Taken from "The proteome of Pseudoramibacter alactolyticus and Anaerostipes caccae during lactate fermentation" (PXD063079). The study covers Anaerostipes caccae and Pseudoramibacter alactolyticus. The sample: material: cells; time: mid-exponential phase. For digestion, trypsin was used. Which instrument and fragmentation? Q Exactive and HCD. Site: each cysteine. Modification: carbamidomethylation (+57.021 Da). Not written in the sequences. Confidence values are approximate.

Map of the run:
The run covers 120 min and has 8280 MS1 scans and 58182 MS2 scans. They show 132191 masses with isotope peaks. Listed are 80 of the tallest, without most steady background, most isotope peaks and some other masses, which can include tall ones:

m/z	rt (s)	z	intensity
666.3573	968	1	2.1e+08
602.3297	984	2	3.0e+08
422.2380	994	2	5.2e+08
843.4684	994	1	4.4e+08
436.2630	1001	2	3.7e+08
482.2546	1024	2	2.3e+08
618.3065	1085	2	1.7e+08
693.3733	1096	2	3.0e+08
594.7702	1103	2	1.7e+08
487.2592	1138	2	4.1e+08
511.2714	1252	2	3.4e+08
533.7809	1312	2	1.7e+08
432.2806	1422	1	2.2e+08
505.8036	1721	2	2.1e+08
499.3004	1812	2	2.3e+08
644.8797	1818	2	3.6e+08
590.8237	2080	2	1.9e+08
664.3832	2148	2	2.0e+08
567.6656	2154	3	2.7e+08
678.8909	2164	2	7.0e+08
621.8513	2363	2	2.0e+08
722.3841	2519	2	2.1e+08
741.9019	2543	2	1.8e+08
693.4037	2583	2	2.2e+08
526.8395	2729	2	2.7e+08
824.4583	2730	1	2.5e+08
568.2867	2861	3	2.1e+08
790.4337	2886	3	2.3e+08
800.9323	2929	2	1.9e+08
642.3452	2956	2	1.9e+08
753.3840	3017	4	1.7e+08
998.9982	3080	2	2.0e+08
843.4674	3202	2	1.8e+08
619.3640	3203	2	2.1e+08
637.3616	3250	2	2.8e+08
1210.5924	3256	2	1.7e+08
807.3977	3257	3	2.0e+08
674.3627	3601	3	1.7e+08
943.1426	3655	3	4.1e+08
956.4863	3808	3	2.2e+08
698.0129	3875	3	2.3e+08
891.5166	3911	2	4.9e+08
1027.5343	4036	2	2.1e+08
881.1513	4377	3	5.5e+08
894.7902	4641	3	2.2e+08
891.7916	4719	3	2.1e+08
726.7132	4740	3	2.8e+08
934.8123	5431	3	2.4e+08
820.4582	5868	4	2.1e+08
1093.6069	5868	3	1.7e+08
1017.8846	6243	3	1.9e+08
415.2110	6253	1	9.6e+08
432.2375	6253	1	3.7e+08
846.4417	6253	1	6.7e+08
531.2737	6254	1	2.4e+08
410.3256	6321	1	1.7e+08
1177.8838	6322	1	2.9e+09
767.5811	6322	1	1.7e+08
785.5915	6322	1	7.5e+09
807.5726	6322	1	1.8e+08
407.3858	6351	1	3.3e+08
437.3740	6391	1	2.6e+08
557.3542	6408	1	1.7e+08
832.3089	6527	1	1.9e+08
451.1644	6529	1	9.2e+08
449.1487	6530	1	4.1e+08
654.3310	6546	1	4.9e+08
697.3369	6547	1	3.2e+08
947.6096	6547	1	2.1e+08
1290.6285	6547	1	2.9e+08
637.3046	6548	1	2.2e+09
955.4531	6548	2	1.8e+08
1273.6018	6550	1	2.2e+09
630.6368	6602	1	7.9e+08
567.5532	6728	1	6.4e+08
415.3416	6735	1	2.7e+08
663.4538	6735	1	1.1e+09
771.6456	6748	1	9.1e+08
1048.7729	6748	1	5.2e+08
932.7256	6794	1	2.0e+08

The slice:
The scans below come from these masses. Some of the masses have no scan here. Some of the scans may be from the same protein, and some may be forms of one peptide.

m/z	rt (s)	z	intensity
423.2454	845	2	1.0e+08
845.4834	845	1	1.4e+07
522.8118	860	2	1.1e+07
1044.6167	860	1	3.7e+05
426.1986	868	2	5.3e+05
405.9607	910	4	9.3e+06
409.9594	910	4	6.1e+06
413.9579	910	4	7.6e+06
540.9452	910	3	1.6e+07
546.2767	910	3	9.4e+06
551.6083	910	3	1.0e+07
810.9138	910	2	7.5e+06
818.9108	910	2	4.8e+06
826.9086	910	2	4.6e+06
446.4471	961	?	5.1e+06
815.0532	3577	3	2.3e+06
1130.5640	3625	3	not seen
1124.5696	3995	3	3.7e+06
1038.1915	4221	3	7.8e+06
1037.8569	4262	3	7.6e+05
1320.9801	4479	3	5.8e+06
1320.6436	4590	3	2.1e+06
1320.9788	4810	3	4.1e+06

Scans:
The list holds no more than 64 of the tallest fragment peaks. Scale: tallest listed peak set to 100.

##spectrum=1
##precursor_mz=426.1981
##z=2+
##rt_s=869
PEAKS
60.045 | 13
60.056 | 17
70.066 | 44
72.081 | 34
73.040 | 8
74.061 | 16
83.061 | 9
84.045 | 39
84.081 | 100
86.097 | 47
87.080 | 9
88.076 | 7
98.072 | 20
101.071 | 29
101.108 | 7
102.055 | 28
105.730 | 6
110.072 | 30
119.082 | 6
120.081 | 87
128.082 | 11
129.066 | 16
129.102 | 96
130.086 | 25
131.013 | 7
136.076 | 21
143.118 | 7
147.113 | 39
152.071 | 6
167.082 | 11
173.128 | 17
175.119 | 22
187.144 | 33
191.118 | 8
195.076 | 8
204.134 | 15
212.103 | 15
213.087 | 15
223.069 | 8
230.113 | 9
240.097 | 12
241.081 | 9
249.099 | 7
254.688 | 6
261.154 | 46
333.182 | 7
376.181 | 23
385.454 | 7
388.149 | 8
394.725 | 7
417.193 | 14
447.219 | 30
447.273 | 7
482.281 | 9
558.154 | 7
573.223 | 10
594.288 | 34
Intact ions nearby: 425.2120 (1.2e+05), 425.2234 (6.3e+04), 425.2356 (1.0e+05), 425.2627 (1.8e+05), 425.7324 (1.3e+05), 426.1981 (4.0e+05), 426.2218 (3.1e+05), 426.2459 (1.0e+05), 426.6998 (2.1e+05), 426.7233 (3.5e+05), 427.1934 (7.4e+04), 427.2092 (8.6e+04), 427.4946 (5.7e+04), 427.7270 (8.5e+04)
Ranking:
- QEFADGGK - secure, 98%
Source protein: 3-hydroxybutyryl-CoA dehydrogenase (HMP0721_1665, E6MHW0)
Annotation:
84.045: E-H2O immonium
84.081: K-NH3 immonium
101.071: a1
101.108: K immonium
102.055: E immonium
120.081: F immonium
129.102: y1-H2O
130.086: y1-NH3
147.113: y1
204.134: y2
230.113: a2
240.097: b2-H2O
241.081: b2-NH3
261.154: y3
376.181: y4
388.149: b3-NH3
417.193: p-H2O++
447.219: y5
573.223: b5-H2O
594.288: y6

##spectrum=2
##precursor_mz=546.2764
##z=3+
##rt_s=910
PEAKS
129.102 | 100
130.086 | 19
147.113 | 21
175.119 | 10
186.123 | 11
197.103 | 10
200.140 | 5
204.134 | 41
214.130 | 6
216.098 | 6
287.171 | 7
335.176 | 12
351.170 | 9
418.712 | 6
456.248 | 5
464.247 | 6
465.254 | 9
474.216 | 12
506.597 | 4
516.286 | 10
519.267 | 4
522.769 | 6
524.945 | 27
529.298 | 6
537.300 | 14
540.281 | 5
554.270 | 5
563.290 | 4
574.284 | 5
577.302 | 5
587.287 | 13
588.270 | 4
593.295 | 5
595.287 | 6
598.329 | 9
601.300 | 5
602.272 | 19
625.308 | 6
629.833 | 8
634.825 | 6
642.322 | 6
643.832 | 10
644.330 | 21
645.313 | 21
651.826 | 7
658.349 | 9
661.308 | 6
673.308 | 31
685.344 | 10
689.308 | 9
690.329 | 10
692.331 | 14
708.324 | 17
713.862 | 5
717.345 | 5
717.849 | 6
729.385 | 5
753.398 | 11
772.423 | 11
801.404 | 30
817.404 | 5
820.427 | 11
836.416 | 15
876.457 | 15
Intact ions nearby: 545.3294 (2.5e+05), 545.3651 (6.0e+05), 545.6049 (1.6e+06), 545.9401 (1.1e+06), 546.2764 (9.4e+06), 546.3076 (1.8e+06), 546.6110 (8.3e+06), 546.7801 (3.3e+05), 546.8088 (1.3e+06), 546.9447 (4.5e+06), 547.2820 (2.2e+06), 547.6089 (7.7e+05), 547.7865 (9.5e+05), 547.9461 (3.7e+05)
Ranking:
- GRMEQAKKDEIM[+15.9949]GK - secure, 99%
Source protein: 3-hydroxybutyryl-CoA dehydrogenase (HMP0721_1665, E6MHW0)
Annotation:
129.102: y1-H2O
130.086: y1-NH3
147.113: y1
186.123: y2-H2O
197.103: b2-NH3
200.140: int AK
204.134: y2
214.130: b2
287.171: y3-CH4SO
351.170: y3
418.712: y7++
456.248: b8-H2O++
465.254: b8++
474.216: b4
522.769: b9++
524.945: p-CH4SO+++
529.298: y5-CH4SO
587.287: b10++
593.295: y5
602.272: b5
634.825: b11-H2O++
643.832: b11++
644.330: y6-CH4SO
645.313: a6
673.308: b6
708.324: y6
717.345: b12++
717.849: b12++ 13C
772.423: y7-CH4SO
801.404: b7
836.416: y7

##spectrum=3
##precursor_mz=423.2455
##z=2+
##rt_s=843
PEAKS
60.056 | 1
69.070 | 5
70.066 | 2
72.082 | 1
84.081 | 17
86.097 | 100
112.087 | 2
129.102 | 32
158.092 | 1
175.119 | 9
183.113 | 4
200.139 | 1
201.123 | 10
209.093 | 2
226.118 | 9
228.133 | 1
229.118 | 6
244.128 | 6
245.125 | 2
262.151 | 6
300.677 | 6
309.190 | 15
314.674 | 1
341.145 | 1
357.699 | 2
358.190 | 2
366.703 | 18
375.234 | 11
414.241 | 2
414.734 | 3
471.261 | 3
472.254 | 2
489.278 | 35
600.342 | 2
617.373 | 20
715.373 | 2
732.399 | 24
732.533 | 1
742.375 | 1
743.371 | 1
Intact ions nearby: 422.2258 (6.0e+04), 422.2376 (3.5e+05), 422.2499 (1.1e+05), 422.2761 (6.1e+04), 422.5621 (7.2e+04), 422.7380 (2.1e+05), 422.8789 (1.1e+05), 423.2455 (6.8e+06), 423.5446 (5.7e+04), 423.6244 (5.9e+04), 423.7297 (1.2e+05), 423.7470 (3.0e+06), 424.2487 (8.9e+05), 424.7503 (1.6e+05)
Ranking:
- IDKNLSR - secure, 99%
Source protein: 3-hydroxybutyryl-CoA dehydrogenase (HMP0721_1665, E6MHW0)
Annotation:
84.081: K-NH3 immonium
86.097: L/I immonium
112.087: R-NH3 immonium
158.092: y1-NH3
175.119: y1
200.139: int NL-CO
201.123: a2
228.133: int NL
229.118: b2
244.128: int DK
245.125: y2-NH3
262.151: y2
300.677: y5-NH3++
309.190: y5++
357.699: y6-H2O++
358.190: y6-NH3++
366.703: y6++
375.234: y3
414.241: p-H2O++
414.734: p-NH3++
471.261: b4
472.254: y4-NH3
489.278: y4
600.342: y5-NH3
617.373: y5
715.373: y6-NH3
732.399: y6

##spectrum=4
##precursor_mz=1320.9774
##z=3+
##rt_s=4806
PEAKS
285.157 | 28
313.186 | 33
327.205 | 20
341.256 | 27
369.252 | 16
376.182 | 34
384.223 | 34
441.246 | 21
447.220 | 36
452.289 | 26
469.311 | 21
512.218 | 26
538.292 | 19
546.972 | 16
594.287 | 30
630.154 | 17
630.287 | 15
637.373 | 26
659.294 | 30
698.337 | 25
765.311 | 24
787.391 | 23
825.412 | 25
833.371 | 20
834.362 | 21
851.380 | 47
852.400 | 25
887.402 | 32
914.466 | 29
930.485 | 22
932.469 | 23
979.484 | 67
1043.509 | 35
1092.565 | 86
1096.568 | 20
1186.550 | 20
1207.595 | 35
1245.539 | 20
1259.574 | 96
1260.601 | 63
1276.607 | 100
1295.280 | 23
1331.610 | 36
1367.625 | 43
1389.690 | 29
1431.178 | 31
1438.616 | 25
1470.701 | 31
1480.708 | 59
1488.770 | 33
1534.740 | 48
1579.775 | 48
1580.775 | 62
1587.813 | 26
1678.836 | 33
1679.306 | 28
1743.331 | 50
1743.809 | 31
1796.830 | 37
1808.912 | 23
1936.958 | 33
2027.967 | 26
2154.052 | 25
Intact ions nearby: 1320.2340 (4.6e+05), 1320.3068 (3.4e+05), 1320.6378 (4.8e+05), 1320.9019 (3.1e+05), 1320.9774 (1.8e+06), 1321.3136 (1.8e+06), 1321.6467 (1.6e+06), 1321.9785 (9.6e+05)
Ranking:
- VGVIGAGTM[+15.9949]GAGIAQAFAQ[+0.9840]TDGYEVVLCDIKQEFADGGK - uncertain, 40%
- VGVIGAGTM[+15.9949]GAGIAQ[+0.9840]AFAQTDGYEVVLCDIKQEFADGGK - outside chance, 25%
- VGVIGAGTM[+15.9949]GAGIAQAFAQTDGYEVVLCDIKQEFADGGK selected as M+1 - outside chance, 15%
- other - outside chance, 20%
Source protein: 3-hydroxybutyryl-CoA dehydrogenase (HMP0721_1665, E6MHW0), if the peptide is right
Annotation for the leading candidate:
313.186: int IAQ
327.205: int GVIG
341.256: a4
369.252: b4
376.182: y4
384.223: int IAQA
447.220: y5
594.287: y6
637.373: b8-H2O
833.371: y8-H2O
834.362: y8-NH3
851.380: y8
979.484: y9
1092.565: y10
1207.595: y11
1331.610: y24++
1367.625: y12
1431.178: y26++
1480.708: y13
1579.775: y14
1580.775: y14 13C
1678.836: y15
1796.830: y35++
2027.967: y18

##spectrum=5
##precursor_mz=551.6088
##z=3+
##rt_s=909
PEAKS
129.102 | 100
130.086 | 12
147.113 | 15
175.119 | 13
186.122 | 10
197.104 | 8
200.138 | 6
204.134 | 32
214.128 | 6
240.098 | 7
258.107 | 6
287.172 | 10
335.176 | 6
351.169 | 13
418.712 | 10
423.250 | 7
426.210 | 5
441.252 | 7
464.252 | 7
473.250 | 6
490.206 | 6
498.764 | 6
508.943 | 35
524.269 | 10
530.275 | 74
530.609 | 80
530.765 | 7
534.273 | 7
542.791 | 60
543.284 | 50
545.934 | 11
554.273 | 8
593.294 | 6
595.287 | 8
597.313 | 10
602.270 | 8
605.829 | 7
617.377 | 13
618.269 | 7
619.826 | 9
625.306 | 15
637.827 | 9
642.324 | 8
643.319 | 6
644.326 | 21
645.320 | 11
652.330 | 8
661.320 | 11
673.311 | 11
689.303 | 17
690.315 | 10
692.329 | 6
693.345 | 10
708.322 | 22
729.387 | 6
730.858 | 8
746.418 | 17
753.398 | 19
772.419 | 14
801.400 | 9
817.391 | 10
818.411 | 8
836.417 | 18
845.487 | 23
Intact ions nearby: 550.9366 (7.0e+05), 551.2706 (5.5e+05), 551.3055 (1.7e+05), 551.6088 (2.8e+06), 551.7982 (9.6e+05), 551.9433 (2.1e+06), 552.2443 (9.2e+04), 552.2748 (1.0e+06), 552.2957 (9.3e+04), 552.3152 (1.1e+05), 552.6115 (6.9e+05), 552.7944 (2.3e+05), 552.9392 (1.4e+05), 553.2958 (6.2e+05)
Compared with scan 2, this peptide measures about 16.00 Da heavier. Recurring here: scan 2's b2, y1, y2, y3, y5, y6, y7 and y7++. Shifted by that mass, divided by the ion's charge: that scan's b4 to 490.206, b5 to 618.269, b6 to 689.303, b7 to 817.391, b8++ to 473.250.
Ranking:
- GRM[+15.9949]EQAKKDEIM[+15.9949]GK - secure, 99%
Source protein: 3-hydroxybutyryl-CoA dehydrogenase (HMP0721_1665, E6MHW0)
Annotation:
129.102: y1-H2O
130.086: y1-NH3
147.113: y1
186.122: y2-H2O
197.104: b2-NH3
204.134: y2
214.128: b2
287.172: y3-CH4SO
351.169: y3
418.712: y7++
426.210: b4-CH4SO
464.252: y4
473.250: b8++
490.206: b4
530.275: p-CH4SO+++
530.609: p-CH4SO+++ 13C
530.765: b9++
545.934: p-NH3+++
593.294: y5
595.287: b10++
618.269: b5
625.306: b6-CH4SO
637.827: y11-H2O++
643.319: b11-NH3++
644.326: y6-CH4SO
689.303: b6
690.315: y6-H2O
708.322: y6
753.398: b7-CH4SO
772.419: y7-CH4SO
817.391: b7
818.411: y7-H2O
836.417: y7

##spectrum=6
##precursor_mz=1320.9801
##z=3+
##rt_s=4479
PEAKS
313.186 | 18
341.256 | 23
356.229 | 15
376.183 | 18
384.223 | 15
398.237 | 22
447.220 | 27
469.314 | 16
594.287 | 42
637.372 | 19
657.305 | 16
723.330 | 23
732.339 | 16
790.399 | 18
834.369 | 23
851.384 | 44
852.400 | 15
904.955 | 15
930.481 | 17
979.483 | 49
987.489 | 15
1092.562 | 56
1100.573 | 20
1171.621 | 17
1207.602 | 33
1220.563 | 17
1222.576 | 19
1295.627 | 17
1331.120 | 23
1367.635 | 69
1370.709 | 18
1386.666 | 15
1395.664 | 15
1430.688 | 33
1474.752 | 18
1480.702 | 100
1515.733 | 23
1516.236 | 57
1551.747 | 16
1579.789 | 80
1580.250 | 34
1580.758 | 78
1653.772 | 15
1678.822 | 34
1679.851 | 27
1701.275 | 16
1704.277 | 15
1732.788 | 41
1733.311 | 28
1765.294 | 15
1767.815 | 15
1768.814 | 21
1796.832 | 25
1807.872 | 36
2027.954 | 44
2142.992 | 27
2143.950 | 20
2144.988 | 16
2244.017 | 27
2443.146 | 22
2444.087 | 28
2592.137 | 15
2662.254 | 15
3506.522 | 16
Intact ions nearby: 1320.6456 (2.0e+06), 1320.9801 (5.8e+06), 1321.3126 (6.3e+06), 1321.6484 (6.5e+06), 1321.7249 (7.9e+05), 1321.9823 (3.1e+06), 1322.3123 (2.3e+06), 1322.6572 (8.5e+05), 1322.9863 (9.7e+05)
Against scan 1, the neutral mass is about 3109.54 Da heavier. Shared peaks include that scan's y4, y5 and y6.
Ranking:
- VGVIGAGTM[+15.9949]GAGIAQ[+0.9840]AFAQTDGYEVVLCDIKQEFADGGK - uncertain, 55%
- VGVIGAGTM[+15.9949]GAGIAQAFAQ[+0.9840]TDGYEVVLCDIKQEFADGGK - uncertain, 40%
Source protein: 3-hydroxybutyryl-CoA dehydrogenase (HMP0721_1665, E6MHW0)
Annotation for the leading candidate:
313.186: int AGIA
376.183: y4
447.220: y5
594.287: y6
637.372: b8-H2O
723.330: y7
732.339: y13-NH3++
790.399: y14++
834.369: y8-NH3
851.384: y8
930.481: b11
979.483: y9
987.489: b12
1092.562: y10
1100.573: b13
1171.621: b14
1207.602: y11
1295.627: y23++
1331.120: y24++
1367.635: y12
1386.666: y25-H2O++
1395.664: y25++
1480.702: y13
1516.236: y28++
1551.747: y29++
1579.789: y14
1580.250: y30++
1580.758: y30++ 13C
1653.772: y31++
1678.822: y15
1704.277: y32++
1732.788: y33++
1796.832: y35++
1807.872: y16
2027.954: y18
2142.992: y19
2244.017: y20
2443.146: y22

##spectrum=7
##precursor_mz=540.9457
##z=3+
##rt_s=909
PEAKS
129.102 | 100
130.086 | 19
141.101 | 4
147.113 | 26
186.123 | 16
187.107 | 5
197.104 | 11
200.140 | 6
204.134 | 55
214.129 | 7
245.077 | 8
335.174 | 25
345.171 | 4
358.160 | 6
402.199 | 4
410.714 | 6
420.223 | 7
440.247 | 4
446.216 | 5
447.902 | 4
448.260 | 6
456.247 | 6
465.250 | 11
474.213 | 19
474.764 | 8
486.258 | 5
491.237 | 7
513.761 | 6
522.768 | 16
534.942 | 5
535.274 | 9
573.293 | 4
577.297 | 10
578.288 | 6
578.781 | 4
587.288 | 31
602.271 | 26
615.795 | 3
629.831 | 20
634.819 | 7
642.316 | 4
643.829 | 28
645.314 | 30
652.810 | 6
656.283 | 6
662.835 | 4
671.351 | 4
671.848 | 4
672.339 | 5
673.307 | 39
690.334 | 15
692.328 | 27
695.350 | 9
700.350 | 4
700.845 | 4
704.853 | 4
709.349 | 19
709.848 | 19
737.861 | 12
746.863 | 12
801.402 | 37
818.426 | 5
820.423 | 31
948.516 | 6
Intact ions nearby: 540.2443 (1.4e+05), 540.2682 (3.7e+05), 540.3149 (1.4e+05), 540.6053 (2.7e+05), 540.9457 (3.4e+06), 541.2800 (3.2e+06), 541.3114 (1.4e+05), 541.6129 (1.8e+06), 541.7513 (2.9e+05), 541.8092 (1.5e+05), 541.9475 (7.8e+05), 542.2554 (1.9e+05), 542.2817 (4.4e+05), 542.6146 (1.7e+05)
Against scan 2, this peptide measures about 15.99 Da lighter. Recurring here: scan 2's b6, b7, b8++, b9++, b10++, b11++, y1 and y2. Shifted by that mass, divided by the ion's charge: scan 2's b12++ to 709.349, y3 to 335.174, y5 to 577.297, y6 to 692.328, y7 to 820.423.
Ranking:
- GRMEQAKKDEIMGK - secure, 99%
Source protein: 3-hydroxybutyryl-CoA dehydrogenase (HMP0721_1665, E6MHW0)
Annotation:
129.102: y1-H2O
130.086: y1-NH3
147.113: y1
186.123: y2-H2O
187.107: y2-NH3
197.104: b2-NH3
200.140: int AK
204.134: y2
214.129: b2
245.077: int DE
335.174: y3
345.171: b3
358.160: int DEI
402.199: y7-NH3++
410.714: y7++
446.216: a4
448.260: y4
456.247: b8-H2O++
465.250: b8++
474.213: b4
474.764: y8++
486.258: int KDEI
513.761: b9-H2O++
522.768: b9++
534.942: p-H2O+++
535.274: p-NH3+++
577.297: y5
578.288: b10-H2O++
587.288: b10++
602.271: b5
629.831: y11-H2O++
634.819: b11-H2O++
643.829: b11++
645.314: a6
656.283: b6-NH3
673.307: b6
692.328: y6
695.350: y12-H2O++
700.350: b12-H2O++
709.349: b12++
709.848: b12++ 13C
737.861: b13++
801.402: b7
820.423: y7
948.516: y8

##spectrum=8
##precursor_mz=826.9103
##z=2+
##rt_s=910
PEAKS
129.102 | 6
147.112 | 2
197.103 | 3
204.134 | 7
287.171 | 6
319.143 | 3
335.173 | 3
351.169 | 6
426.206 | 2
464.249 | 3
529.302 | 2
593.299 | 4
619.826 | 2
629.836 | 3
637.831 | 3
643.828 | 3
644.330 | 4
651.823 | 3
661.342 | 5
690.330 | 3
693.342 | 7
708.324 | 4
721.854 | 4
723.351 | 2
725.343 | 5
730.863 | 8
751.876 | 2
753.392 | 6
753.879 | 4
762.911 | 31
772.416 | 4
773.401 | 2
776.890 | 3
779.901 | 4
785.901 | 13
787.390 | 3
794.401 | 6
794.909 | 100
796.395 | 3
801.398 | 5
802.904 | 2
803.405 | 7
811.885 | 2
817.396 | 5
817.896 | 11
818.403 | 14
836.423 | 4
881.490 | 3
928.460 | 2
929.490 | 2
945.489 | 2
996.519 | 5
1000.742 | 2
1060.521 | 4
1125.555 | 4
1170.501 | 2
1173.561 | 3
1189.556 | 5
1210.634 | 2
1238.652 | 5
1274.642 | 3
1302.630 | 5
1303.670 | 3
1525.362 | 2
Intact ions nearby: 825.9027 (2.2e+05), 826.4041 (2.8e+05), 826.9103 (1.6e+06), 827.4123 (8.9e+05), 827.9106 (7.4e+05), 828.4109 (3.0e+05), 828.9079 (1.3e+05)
Same neutral mass as scan 5, at another charge and at about the same time. Shared peaks include scan 5's b7, y1, y2, y3, y4, y5, y6 and y7.
Ranking:
- GRM[+15.9949]EQAKKDEIM[+15.9949]GK - secure, 99%
Source protein: 3-hydroxybutyryl-CoA dehydrogenase (HMP0721_1665, E6MHW0)
Annotation:
129.102: y1-H2O
147.112: y1
197.103: b2-NH3
204.134: y2
287.171: y3-CH4SO
351.169: y3
426.206: b4-CH4SO
464.249: y4
593.299: y5
637.831: y11-H2O++
651.823: b11++
708.324: y6
725.343: b12++
772.416: y7-CH4SO
794.909: p-CH4SO++
817.396: b7
817.896: p-H2O++
818.403: p-NH3++
836.423: y7
881.490: b8-CH4SO
928.460: b8-NH3
945.489: b8
996.519: b9-CH4SO
1060.521: b9
1125.555: b10-CH4SO
1189.556: b10
1238.652: b11-CH4SO
1274.642: y11-H2O
1302.630: b11

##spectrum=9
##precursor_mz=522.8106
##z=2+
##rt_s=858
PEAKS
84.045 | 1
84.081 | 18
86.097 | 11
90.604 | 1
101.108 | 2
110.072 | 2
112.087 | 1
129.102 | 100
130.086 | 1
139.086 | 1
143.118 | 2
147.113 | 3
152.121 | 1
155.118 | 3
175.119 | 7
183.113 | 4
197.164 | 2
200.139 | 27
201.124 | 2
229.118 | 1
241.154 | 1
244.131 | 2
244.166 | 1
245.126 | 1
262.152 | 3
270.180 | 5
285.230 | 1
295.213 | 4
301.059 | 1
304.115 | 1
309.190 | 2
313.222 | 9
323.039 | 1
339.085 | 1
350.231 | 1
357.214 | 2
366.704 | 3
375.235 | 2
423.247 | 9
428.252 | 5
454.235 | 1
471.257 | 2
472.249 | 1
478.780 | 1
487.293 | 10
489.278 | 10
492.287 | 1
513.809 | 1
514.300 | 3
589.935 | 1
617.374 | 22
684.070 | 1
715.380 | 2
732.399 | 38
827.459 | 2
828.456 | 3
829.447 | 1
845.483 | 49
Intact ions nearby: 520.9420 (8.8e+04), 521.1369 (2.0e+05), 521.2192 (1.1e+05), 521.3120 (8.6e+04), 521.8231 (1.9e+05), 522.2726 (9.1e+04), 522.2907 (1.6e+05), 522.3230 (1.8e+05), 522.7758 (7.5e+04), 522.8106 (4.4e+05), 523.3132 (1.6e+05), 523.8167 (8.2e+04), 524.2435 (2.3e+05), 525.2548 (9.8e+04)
Relative to scan 3, this peptide measures about 199.13 Da heavier. Recurring here: that scan's y1, y2, y3, y4, y5, y5++, y6 and y6++. Moved by the same mass: that scan's b2 to 428.252 (b4 here).
Ranking:
- AKIDKNLSR - secure, 99%
Source protein: 3-hydroxybutyryl-CoA dehydrogenase (HMP0721_1665, E6MHW0)
Annotation:
84.081: K-NH3 immonium
86.097: L/I immonium
101.108: K immonium
112.087: R-NH3 immonium
175.119: y1
183.113: b2-NH3
200.139: b2
201.124: int LS
229.118: int ID
244.131: int DK
245.126: y2-NH3
262.152: y2
285.230: a3
295.213: b3-H2O
309.190: y5++
313.222: b3
357.214: int KID
366.704: y6++
375.235: y3
423.247: y7++
428.252: b4
471.257: int IDKN
472.249: y4-NH3
478.780: y8-NH3++
487.293: y8++
489.278: y4
513.809: p-H2O++
514.300: p-NH3++
617.374: y5
715.380: y6-NH3
732.399: y6
828.456: y7-NH3
845.483: y7

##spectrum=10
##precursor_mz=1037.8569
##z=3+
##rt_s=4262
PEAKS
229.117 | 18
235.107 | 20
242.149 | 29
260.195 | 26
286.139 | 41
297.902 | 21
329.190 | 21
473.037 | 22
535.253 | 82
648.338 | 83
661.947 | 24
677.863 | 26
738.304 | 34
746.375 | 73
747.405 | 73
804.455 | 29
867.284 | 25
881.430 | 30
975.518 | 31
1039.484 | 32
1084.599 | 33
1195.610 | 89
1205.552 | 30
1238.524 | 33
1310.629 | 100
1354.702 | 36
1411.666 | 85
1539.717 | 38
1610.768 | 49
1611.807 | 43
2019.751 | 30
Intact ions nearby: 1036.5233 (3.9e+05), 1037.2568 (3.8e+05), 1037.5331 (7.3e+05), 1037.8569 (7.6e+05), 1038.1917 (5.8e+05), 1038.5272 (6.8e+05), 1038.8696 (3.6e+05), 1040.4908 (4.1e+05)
Ranking:
- VGVIGAGTMGAGIAQAFAQTDGYEVVLCDIK - probable, 90%
Source protein: 3-hydroxybutyryl-CoA dehydrogenase (HMP0721_1665, E6MHW0)
Annotation:
229.117: int EV
242.149: int IGA
260.195: y2
535.253: y4
648.338: y5
747.405: y6
975.518: y8
1195.610: y10
1310.629: y11
1354.702: b16
1411.666: y12
1539.717: y13
1610.768: y14

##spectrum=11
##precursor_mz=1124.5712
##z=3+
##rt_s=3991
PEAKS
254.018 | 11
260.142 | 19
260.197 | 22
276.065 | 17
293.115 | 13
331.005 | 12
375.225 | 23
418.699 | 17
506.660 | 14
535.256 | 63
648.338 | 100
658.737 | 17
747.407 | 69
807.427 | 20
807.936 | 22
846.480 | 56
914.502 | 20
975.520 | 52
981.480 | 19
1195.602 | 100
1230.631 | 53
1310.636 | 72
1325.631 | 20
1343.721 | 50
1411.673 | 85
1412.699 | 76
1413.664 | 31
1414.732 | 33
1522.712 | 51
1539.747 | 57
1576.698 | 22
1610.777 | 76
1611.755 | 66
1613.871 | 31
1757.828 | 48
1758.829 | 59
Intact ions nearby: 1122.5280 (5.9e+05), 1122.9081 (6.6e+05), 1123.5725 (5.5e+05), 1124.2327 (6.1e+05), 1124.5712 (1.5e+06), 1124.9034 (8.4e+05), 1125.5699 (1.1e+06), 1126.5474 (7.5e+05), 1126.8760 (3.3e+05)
Ranking:
- MKVGVIGAGTMGAGIAQAFAQTDGYEVVLCDIK selected as M+1 - secure, 99%
Source protein: 3-hydroxybutyryl-CoA dehydrogenase (HMP0721_1665, E6MHW0)
Annotation:
260.142: b2
260.197: y2
276.065: int CD
293.115: int YE
375.225: y3
535.256: y4
648.338: y5
747.407: y6
807.427: b18++
807.936: b18++ 13C
846.480: y7
914.502: b10
975.520: y8
1195.602: y10
1230.631: b14
1310.636: y11
1343.721: b15
1411.673: y12
1414.732: b16
1522.712: y13-NH3
1539.747: y13
1610.777: y14
1613.871: b18
1757.828: y15
1758.829: y15 13C

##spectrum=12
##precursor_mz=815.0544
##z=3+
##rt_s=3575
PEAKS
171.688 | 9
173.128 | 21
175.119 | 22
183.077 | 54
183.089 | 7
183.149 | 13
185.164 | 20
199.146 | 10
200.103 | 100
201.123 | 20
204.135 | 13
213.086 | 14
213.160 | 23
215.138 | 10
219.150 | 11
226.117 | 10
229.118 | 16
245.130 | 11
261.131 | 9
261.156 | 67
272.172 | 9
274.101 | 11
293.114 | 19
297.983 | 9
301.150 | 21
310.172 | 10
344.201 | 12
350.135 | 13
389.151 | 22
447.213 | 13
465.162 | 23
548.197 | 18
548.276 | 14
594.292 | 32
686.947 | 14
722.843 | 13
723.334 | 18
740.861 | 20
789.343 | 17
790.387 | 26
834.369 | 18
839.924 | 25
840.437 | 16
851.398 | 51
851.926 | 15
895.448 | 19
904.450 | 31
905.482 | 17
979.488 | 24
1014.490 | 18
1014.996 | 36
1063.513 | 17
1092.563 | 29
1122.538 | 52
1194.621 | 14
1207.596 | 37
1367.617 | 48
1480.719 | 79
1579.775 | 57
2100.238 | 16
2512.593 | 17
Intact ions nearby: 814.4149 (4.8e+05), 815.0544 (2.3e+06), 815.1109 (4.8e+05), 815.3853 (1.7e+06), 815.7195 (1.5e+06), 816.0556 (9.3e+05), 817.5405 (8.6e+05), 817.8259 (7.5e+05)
Relative to scan 1, the neutral mass is about 1591.76 Da heavier. The peaks in common include that scan's y2, y3, y5 and y6.
Ranking:
- AQTDGYEVVLCDIKQEFADGGK - secure, 99%
Source protein: 3-hydroxybutyryl-CoA dehydrogenase (HMP0721_1665, E6MHW0)
Annotation:
183.077: b2-NH3
185.164: int VL-CO
199.146: int VV
200.103: b2
201.123: int EV-CO
204.135: y2
213.160: int VL
229.118: int EV
261.156: y3
274.101: int TDG
293.114: int YE
301.150: b3
350.135: int GYE
389.151: int LCD
447.213: y5
465.162: int DGYE
594.292: y6
723.334: y7
740.861: y13++
790.387: y14++
834.369: y8-NH3
839.924: y15++
851.398: y8
851.926: b15-H2O++
895.448: y16-H2O++
904.450: y16++
979.488: y9
1014.490: y18++
1014.996: y18++ 13C
1092.563: y10
1122.538: y20++
1207.596: y11
1367.617: y12
1480.719: y13
1579.775: y14

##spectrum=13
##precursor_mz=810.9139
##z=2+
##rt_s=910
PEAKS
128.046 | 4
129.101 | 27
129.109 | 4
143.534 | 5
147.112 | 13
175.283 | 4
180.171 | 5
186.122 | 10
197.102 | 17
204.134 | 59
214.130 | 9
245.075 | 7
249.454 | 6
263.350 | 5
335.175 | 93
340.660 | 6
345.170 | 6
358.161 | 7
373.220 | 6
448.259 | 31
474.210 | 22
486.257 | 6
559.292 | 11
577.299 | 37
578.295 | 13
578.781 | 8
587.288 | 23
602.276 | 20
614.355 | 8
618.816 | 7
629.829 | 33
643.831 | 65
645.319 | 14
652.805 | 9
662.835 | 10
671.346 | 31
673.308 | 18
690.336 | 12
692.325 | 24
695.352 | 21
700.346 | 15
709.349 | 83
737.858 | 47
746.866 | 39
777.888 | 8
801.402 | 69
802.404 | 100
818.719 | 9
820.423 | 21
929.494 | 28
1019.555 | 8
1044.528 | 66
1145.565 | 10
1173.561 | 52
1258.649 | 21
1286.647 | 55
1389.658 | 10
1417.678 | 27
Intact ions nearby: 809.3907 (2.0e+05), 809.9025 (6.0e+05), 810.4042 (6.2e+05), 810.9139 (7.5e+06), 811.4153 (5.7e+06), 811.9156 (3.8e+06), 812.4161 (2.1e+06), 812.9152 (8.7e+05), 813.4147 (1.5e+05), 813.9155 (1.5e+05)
Same neutral mass as scan 7, in a different charge state and at about the same time. Shared peaks include that scan's b13++, y1, y2, y3, y4, y5, y6 and y7.
Ranking:
- GRMEQAKKDEIMGK - secure, 99%
Source protein: 3-hydroxybutyryl-CoA dehydrogenase (HMP0721_1665, E6MHW0)
Annotation:
129.101: y1-H2O
147.112: y1
186.122: y2-H2O
197.102: b2-NH3
204.134: y2
214.130: b2
245.075: int DE
335.175: y3
345.170: b3
358.161: int DEI
448.259: y4
474.210: b4
486.257: int KDEI
559.292: y5-H2O
577.299: y5
578.781: b10-NH3++
587.288: b10++
602.276: b5
629.829: y11-H2O++
643.831: b11++
673.308: b6
692.325: y6
695.352: y12-H2O++
700.346: b12-H2O++
709.349: b12++
737.858: b13++
801.402: b7
802.404: p-NH3++
820.423: y7
929.494: b8
1019.555: y9
1044.528: b9
1145.565: a10
1173.561: b10
1258.649: y11-H2O
1286.647: b11
1417.678: b12

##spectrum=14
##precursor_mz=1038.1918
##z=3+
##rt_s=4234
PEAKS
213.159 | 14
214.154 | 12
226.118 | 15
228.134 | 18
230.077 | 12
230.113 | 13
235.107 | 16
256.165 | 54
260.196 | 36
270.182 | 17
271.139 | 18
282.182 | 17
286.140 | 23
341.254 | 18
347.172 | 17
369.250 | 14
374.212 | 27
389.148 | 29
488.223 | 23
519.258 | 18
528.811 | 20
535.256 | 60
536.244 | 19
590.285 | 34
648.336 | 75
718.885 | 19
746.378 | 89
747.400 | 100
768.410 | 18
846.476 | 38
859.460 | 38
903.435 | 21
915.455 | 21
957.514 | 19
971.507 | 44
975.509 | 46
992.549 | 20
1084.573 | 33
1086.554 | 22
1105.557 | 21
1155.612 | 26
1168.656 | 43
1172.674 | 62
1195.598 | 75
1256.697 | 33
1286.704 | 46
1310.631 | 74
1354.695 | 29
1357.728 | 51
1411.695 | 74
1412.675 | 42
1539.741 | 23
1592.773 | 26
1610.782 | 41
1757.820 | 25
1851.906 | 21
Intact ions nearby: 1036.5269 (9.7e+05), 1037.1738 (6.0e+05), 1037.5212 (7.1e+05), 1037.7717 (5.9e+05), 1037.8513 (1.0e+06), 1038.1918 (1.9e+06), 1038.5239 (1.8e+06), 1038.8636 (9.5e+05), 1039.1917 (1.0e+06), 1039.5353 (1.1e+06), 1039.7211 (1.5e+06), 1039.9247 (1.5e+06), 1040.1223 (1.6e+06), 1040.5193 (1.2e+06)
Ranking:
- VGVIGAGTMGAGIAQAFAQTDGYEVVLCDIK selected as M+1 - secure, 99%
Source protein: 3-hydroxybutyryl-CoA dehydrogenase (HMP0721_1665, E6MHW0)
Annotation:
213.159: int VI
230.113: int QT
256.165: b3
260.196: y2
270.182: int GVI
271.139: int AQA
341.254: a4
347.172: int QAF
369.250: b4
374.212: y6++
389.148: int LCD
535.256: y4
648.336: y5
747.400: y6
768.410: b9-H2O
846.476: y7
957.514: y8-H2O
971.507: b12
975.509: y8
1084.573: b13
1155.612: b14
1195.598: y10
1310.631: y11
1354.695: b16
1411.695: y12
1539.741: y13
1592.773: y14-H2O
1610.782: y14
1757.820: y15

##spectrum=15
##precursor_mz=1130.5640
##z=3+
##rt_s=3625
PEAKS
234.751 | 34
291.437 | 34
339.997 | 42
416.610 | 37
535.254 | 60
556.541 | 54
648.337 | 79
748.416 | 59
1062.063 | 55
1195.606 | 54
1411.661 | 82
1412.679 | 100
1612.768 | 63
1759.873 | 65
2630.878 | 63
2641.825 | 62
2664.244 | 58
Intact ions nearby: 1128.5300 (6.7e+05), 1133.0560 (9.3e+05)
Ranking:
- MKVGVIGAGTM[+15.9949]GAGIAQAFAQTDGYEVVLCDIK selected as M+3 - outside chance, 30%
- M[+15.9949]KVGVIGAGTMGAGIAQAFAQTDGYEVVLCDIK selected as M+3 - outside chance, 15%
- M[+15.9949]KVGVIGAGTMGAGIAQ[+0.9840]AFAQTDGYEVVLCDIK selected as M+2 - outside chance, 10%
- M[+15.9949]KVGVIGAGTMGAGIAQAFAQ[+0.9840]TDGYEVVLCDIK selected as M+2 - outside chance, 5%
- other - uncertain, 40%
Source protein: 3-hydroxybutyryl-CoA dehydrogenase (HMP0721_1665, E6MHW0), if the peptide is right
Annotation for the leading candidate:
535.254: y4
648.337: y5
1195.606: y10
1411.661: y12
1759.873: b19-NH3

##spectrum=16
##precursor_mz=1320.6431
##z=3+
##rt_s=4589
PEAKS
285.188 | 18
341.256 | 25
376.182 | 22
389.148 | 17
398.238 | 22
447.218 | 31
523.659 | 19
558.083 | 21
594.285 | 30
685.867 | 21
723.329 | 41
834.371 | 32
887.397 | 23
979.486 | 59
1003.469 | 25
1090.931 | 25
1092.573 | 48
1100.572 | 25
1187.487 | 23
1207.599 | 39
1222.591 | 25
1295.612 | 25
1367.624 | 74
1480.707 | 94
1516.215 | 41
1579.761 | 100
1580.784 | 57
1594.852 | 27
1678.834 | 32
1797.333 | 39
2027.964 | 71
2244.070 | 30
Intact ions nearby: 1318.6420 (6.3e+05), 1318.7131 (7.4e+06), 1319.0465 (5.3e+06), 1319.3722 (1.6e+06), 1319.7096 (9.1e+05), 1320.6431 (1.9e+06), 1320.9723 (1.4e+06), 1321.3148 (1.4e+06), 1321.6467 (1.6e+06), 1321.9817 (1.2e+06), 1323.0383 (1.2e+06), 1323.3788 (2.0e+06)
Compared with scan 12, the neutral mass is about 1516.77 Da heavier. Recurring here: that scan's y6, y7, y9, y10, y11, y12, y13 and y14.
Ranking:
- VGVIGAGTM[+15.9949]GAGIAQAFAQTDGYEVVLCDIKQEFADGGK - probable, 90%
Source protein: 3-hydroxybutyryl-CoA dehydrogenase (HMP0721_1665, E6MHW0)
Annotation:
376.182: y4
389.148: int LCD
447.218: y5
594.285: y6
723.329: y7
834.371: y8-NH3
979.486: y9
1092.573: y10
1100.572: b13
1207.599: y11
1295.612: y23++
1367.624: y12
1480.707: y13
1579.761: y14
1678.834: y15
2027.964: y18
2244.070: y20

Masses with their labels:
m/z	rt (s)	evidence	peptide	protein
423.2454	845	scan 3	IDKNLSR	3-hydroxybutyryl-CoA dehydrogenase (E6MHW0)
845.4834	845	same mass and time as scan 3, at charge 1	IDKNLSR	3-hydroxybutyryl-CoA dehydrogenase (E6MHW0)
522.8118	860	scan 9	AKIDKNLSR	3-hydroxybutyryl-CoA dehydrogenase (E6MHW0)
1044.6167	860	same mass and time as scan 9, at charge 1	AKIDKNLSR	3-hydroxybutyryl-CoA dehydrogenase (E6MHW0)
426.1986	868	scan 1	QEFADGGK	3-hydroxybutyryl-CoA dehydrogenase (E6MHW0)
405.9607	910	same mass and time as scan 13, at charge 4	GRMEQAKKDEIMGK	3-hydroxybutyryl-CoA dehydrogenase (E6MHW0)
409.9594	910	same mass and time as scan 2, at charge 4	GRMEQAKKDEIM[+15.9949]GK	3-hydroxybutyryl-CoA dehydrogenase (E6MHW0)
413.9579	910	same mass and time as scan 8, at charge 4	GRM[+15.9949]EQAKKDEIM[+15.9949]GK	3-hydroxybutyryl-CoA dehydrogenase (E6MHW0)
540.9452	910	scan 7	GRMEQAKKDEIMGK	3-hydroxybutyryl-CoA dehydrogenase (E6MHW0)
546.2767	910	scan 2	GRMEQAKKDEIM[+15.9949]GK	3-hydroxybutyryl-CoA dehydrogenase (E6MHW0)
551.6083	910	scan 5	GRM[+15.9949]EQAKKDEIM[+15.9949]GK	3-hydroxybutyryl-CoA dehydrogenase (E6MHW0)
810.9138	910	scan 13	GRMEQAKKDEIMGK	3-hydroxybutyryl-CoA dehydrogenase (E6MHW0)
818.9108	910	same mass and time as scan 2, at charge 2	GRMEQAKKDEIM[+15.9949]GK	3-hydroxybutyryl-CoA dehydrogenase (E6MHW0)
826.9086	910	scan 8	GRM[+15.9949]EQAKKDEIM[+15.9949]GK	3-hydroxybutyryl-CoA dehydrogenase (E6MHW0)
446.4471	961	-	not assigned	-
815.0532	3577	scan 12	AQTDGYEVVLCDIKQEFADGGK	3-hydroxybutyryl-CoA dehydrogenase (E6MHW0)
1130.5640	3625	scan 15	MKVGVIGAGTM[+15.9949]GAGIAQAFAQTDGYEVVLCDIK selected as M+3 (only a guess)	3-hydroxybutyryl-CoA dehydrogenase (E6MHW0), if the peptide is right
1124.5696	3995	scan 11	MKVGVIGAGTMGAGIAQAFAQTDGYEVVLCDIK selected as M+1	3-hydroxybutyryl-CoA dehydrogenase (E6MHW0)
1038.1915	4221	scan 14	VGVIGAGTMGAGIAQAFAQTDGYEVVLCDIK selected as M+1	3-hydroxybutyryl-CoA dehydrogenase (E6MHW0)
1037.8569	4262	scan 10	VGVIGAGTMGAGIAQAFAQTDGYEVVLCDIK	3-hydroxybutyryl-CoA dehydrogenase (E6MHW0)
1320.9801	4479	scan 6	VGVIGAGTM[+15.9949]GAGIAQ[+0.9840]AFAQTDGYEVVLCDIKQEFADGGK (site uncertain)	3-hydroxybutyryl-CoA dehydrogenase (E6MHW0)
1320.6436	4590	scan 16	VGVIGAGTM[+15.9949]GAGIAQAFAQTDGYEVVLCDIKQEFADGGK	3-hydroxybutyryl-CoA dehydrogenase (E6MHW0)
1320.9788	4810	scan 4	VGVIGAGTM[+15.9949]GAGIAQAFAQ[+0.9840]TDGYEVVLCDIKQEFADGGK (only a guess)	3-hydroxybutyryl-CoA dehydrogenase (E6MHW0), if the peptide is right

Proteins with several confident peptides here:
- Scans 1, 2, 3, 5, 6, 7, 8, 9, 10, 11, 12, 13, 14 and 16: 8 peptides of 3-hydroxybutyryl-CoA dehydrogenase (HMP0721_1665, E6MHW0). These scans cover residues 1-50 and 55-68 of its 281 residues. Scans 4 and 15 may belong here too.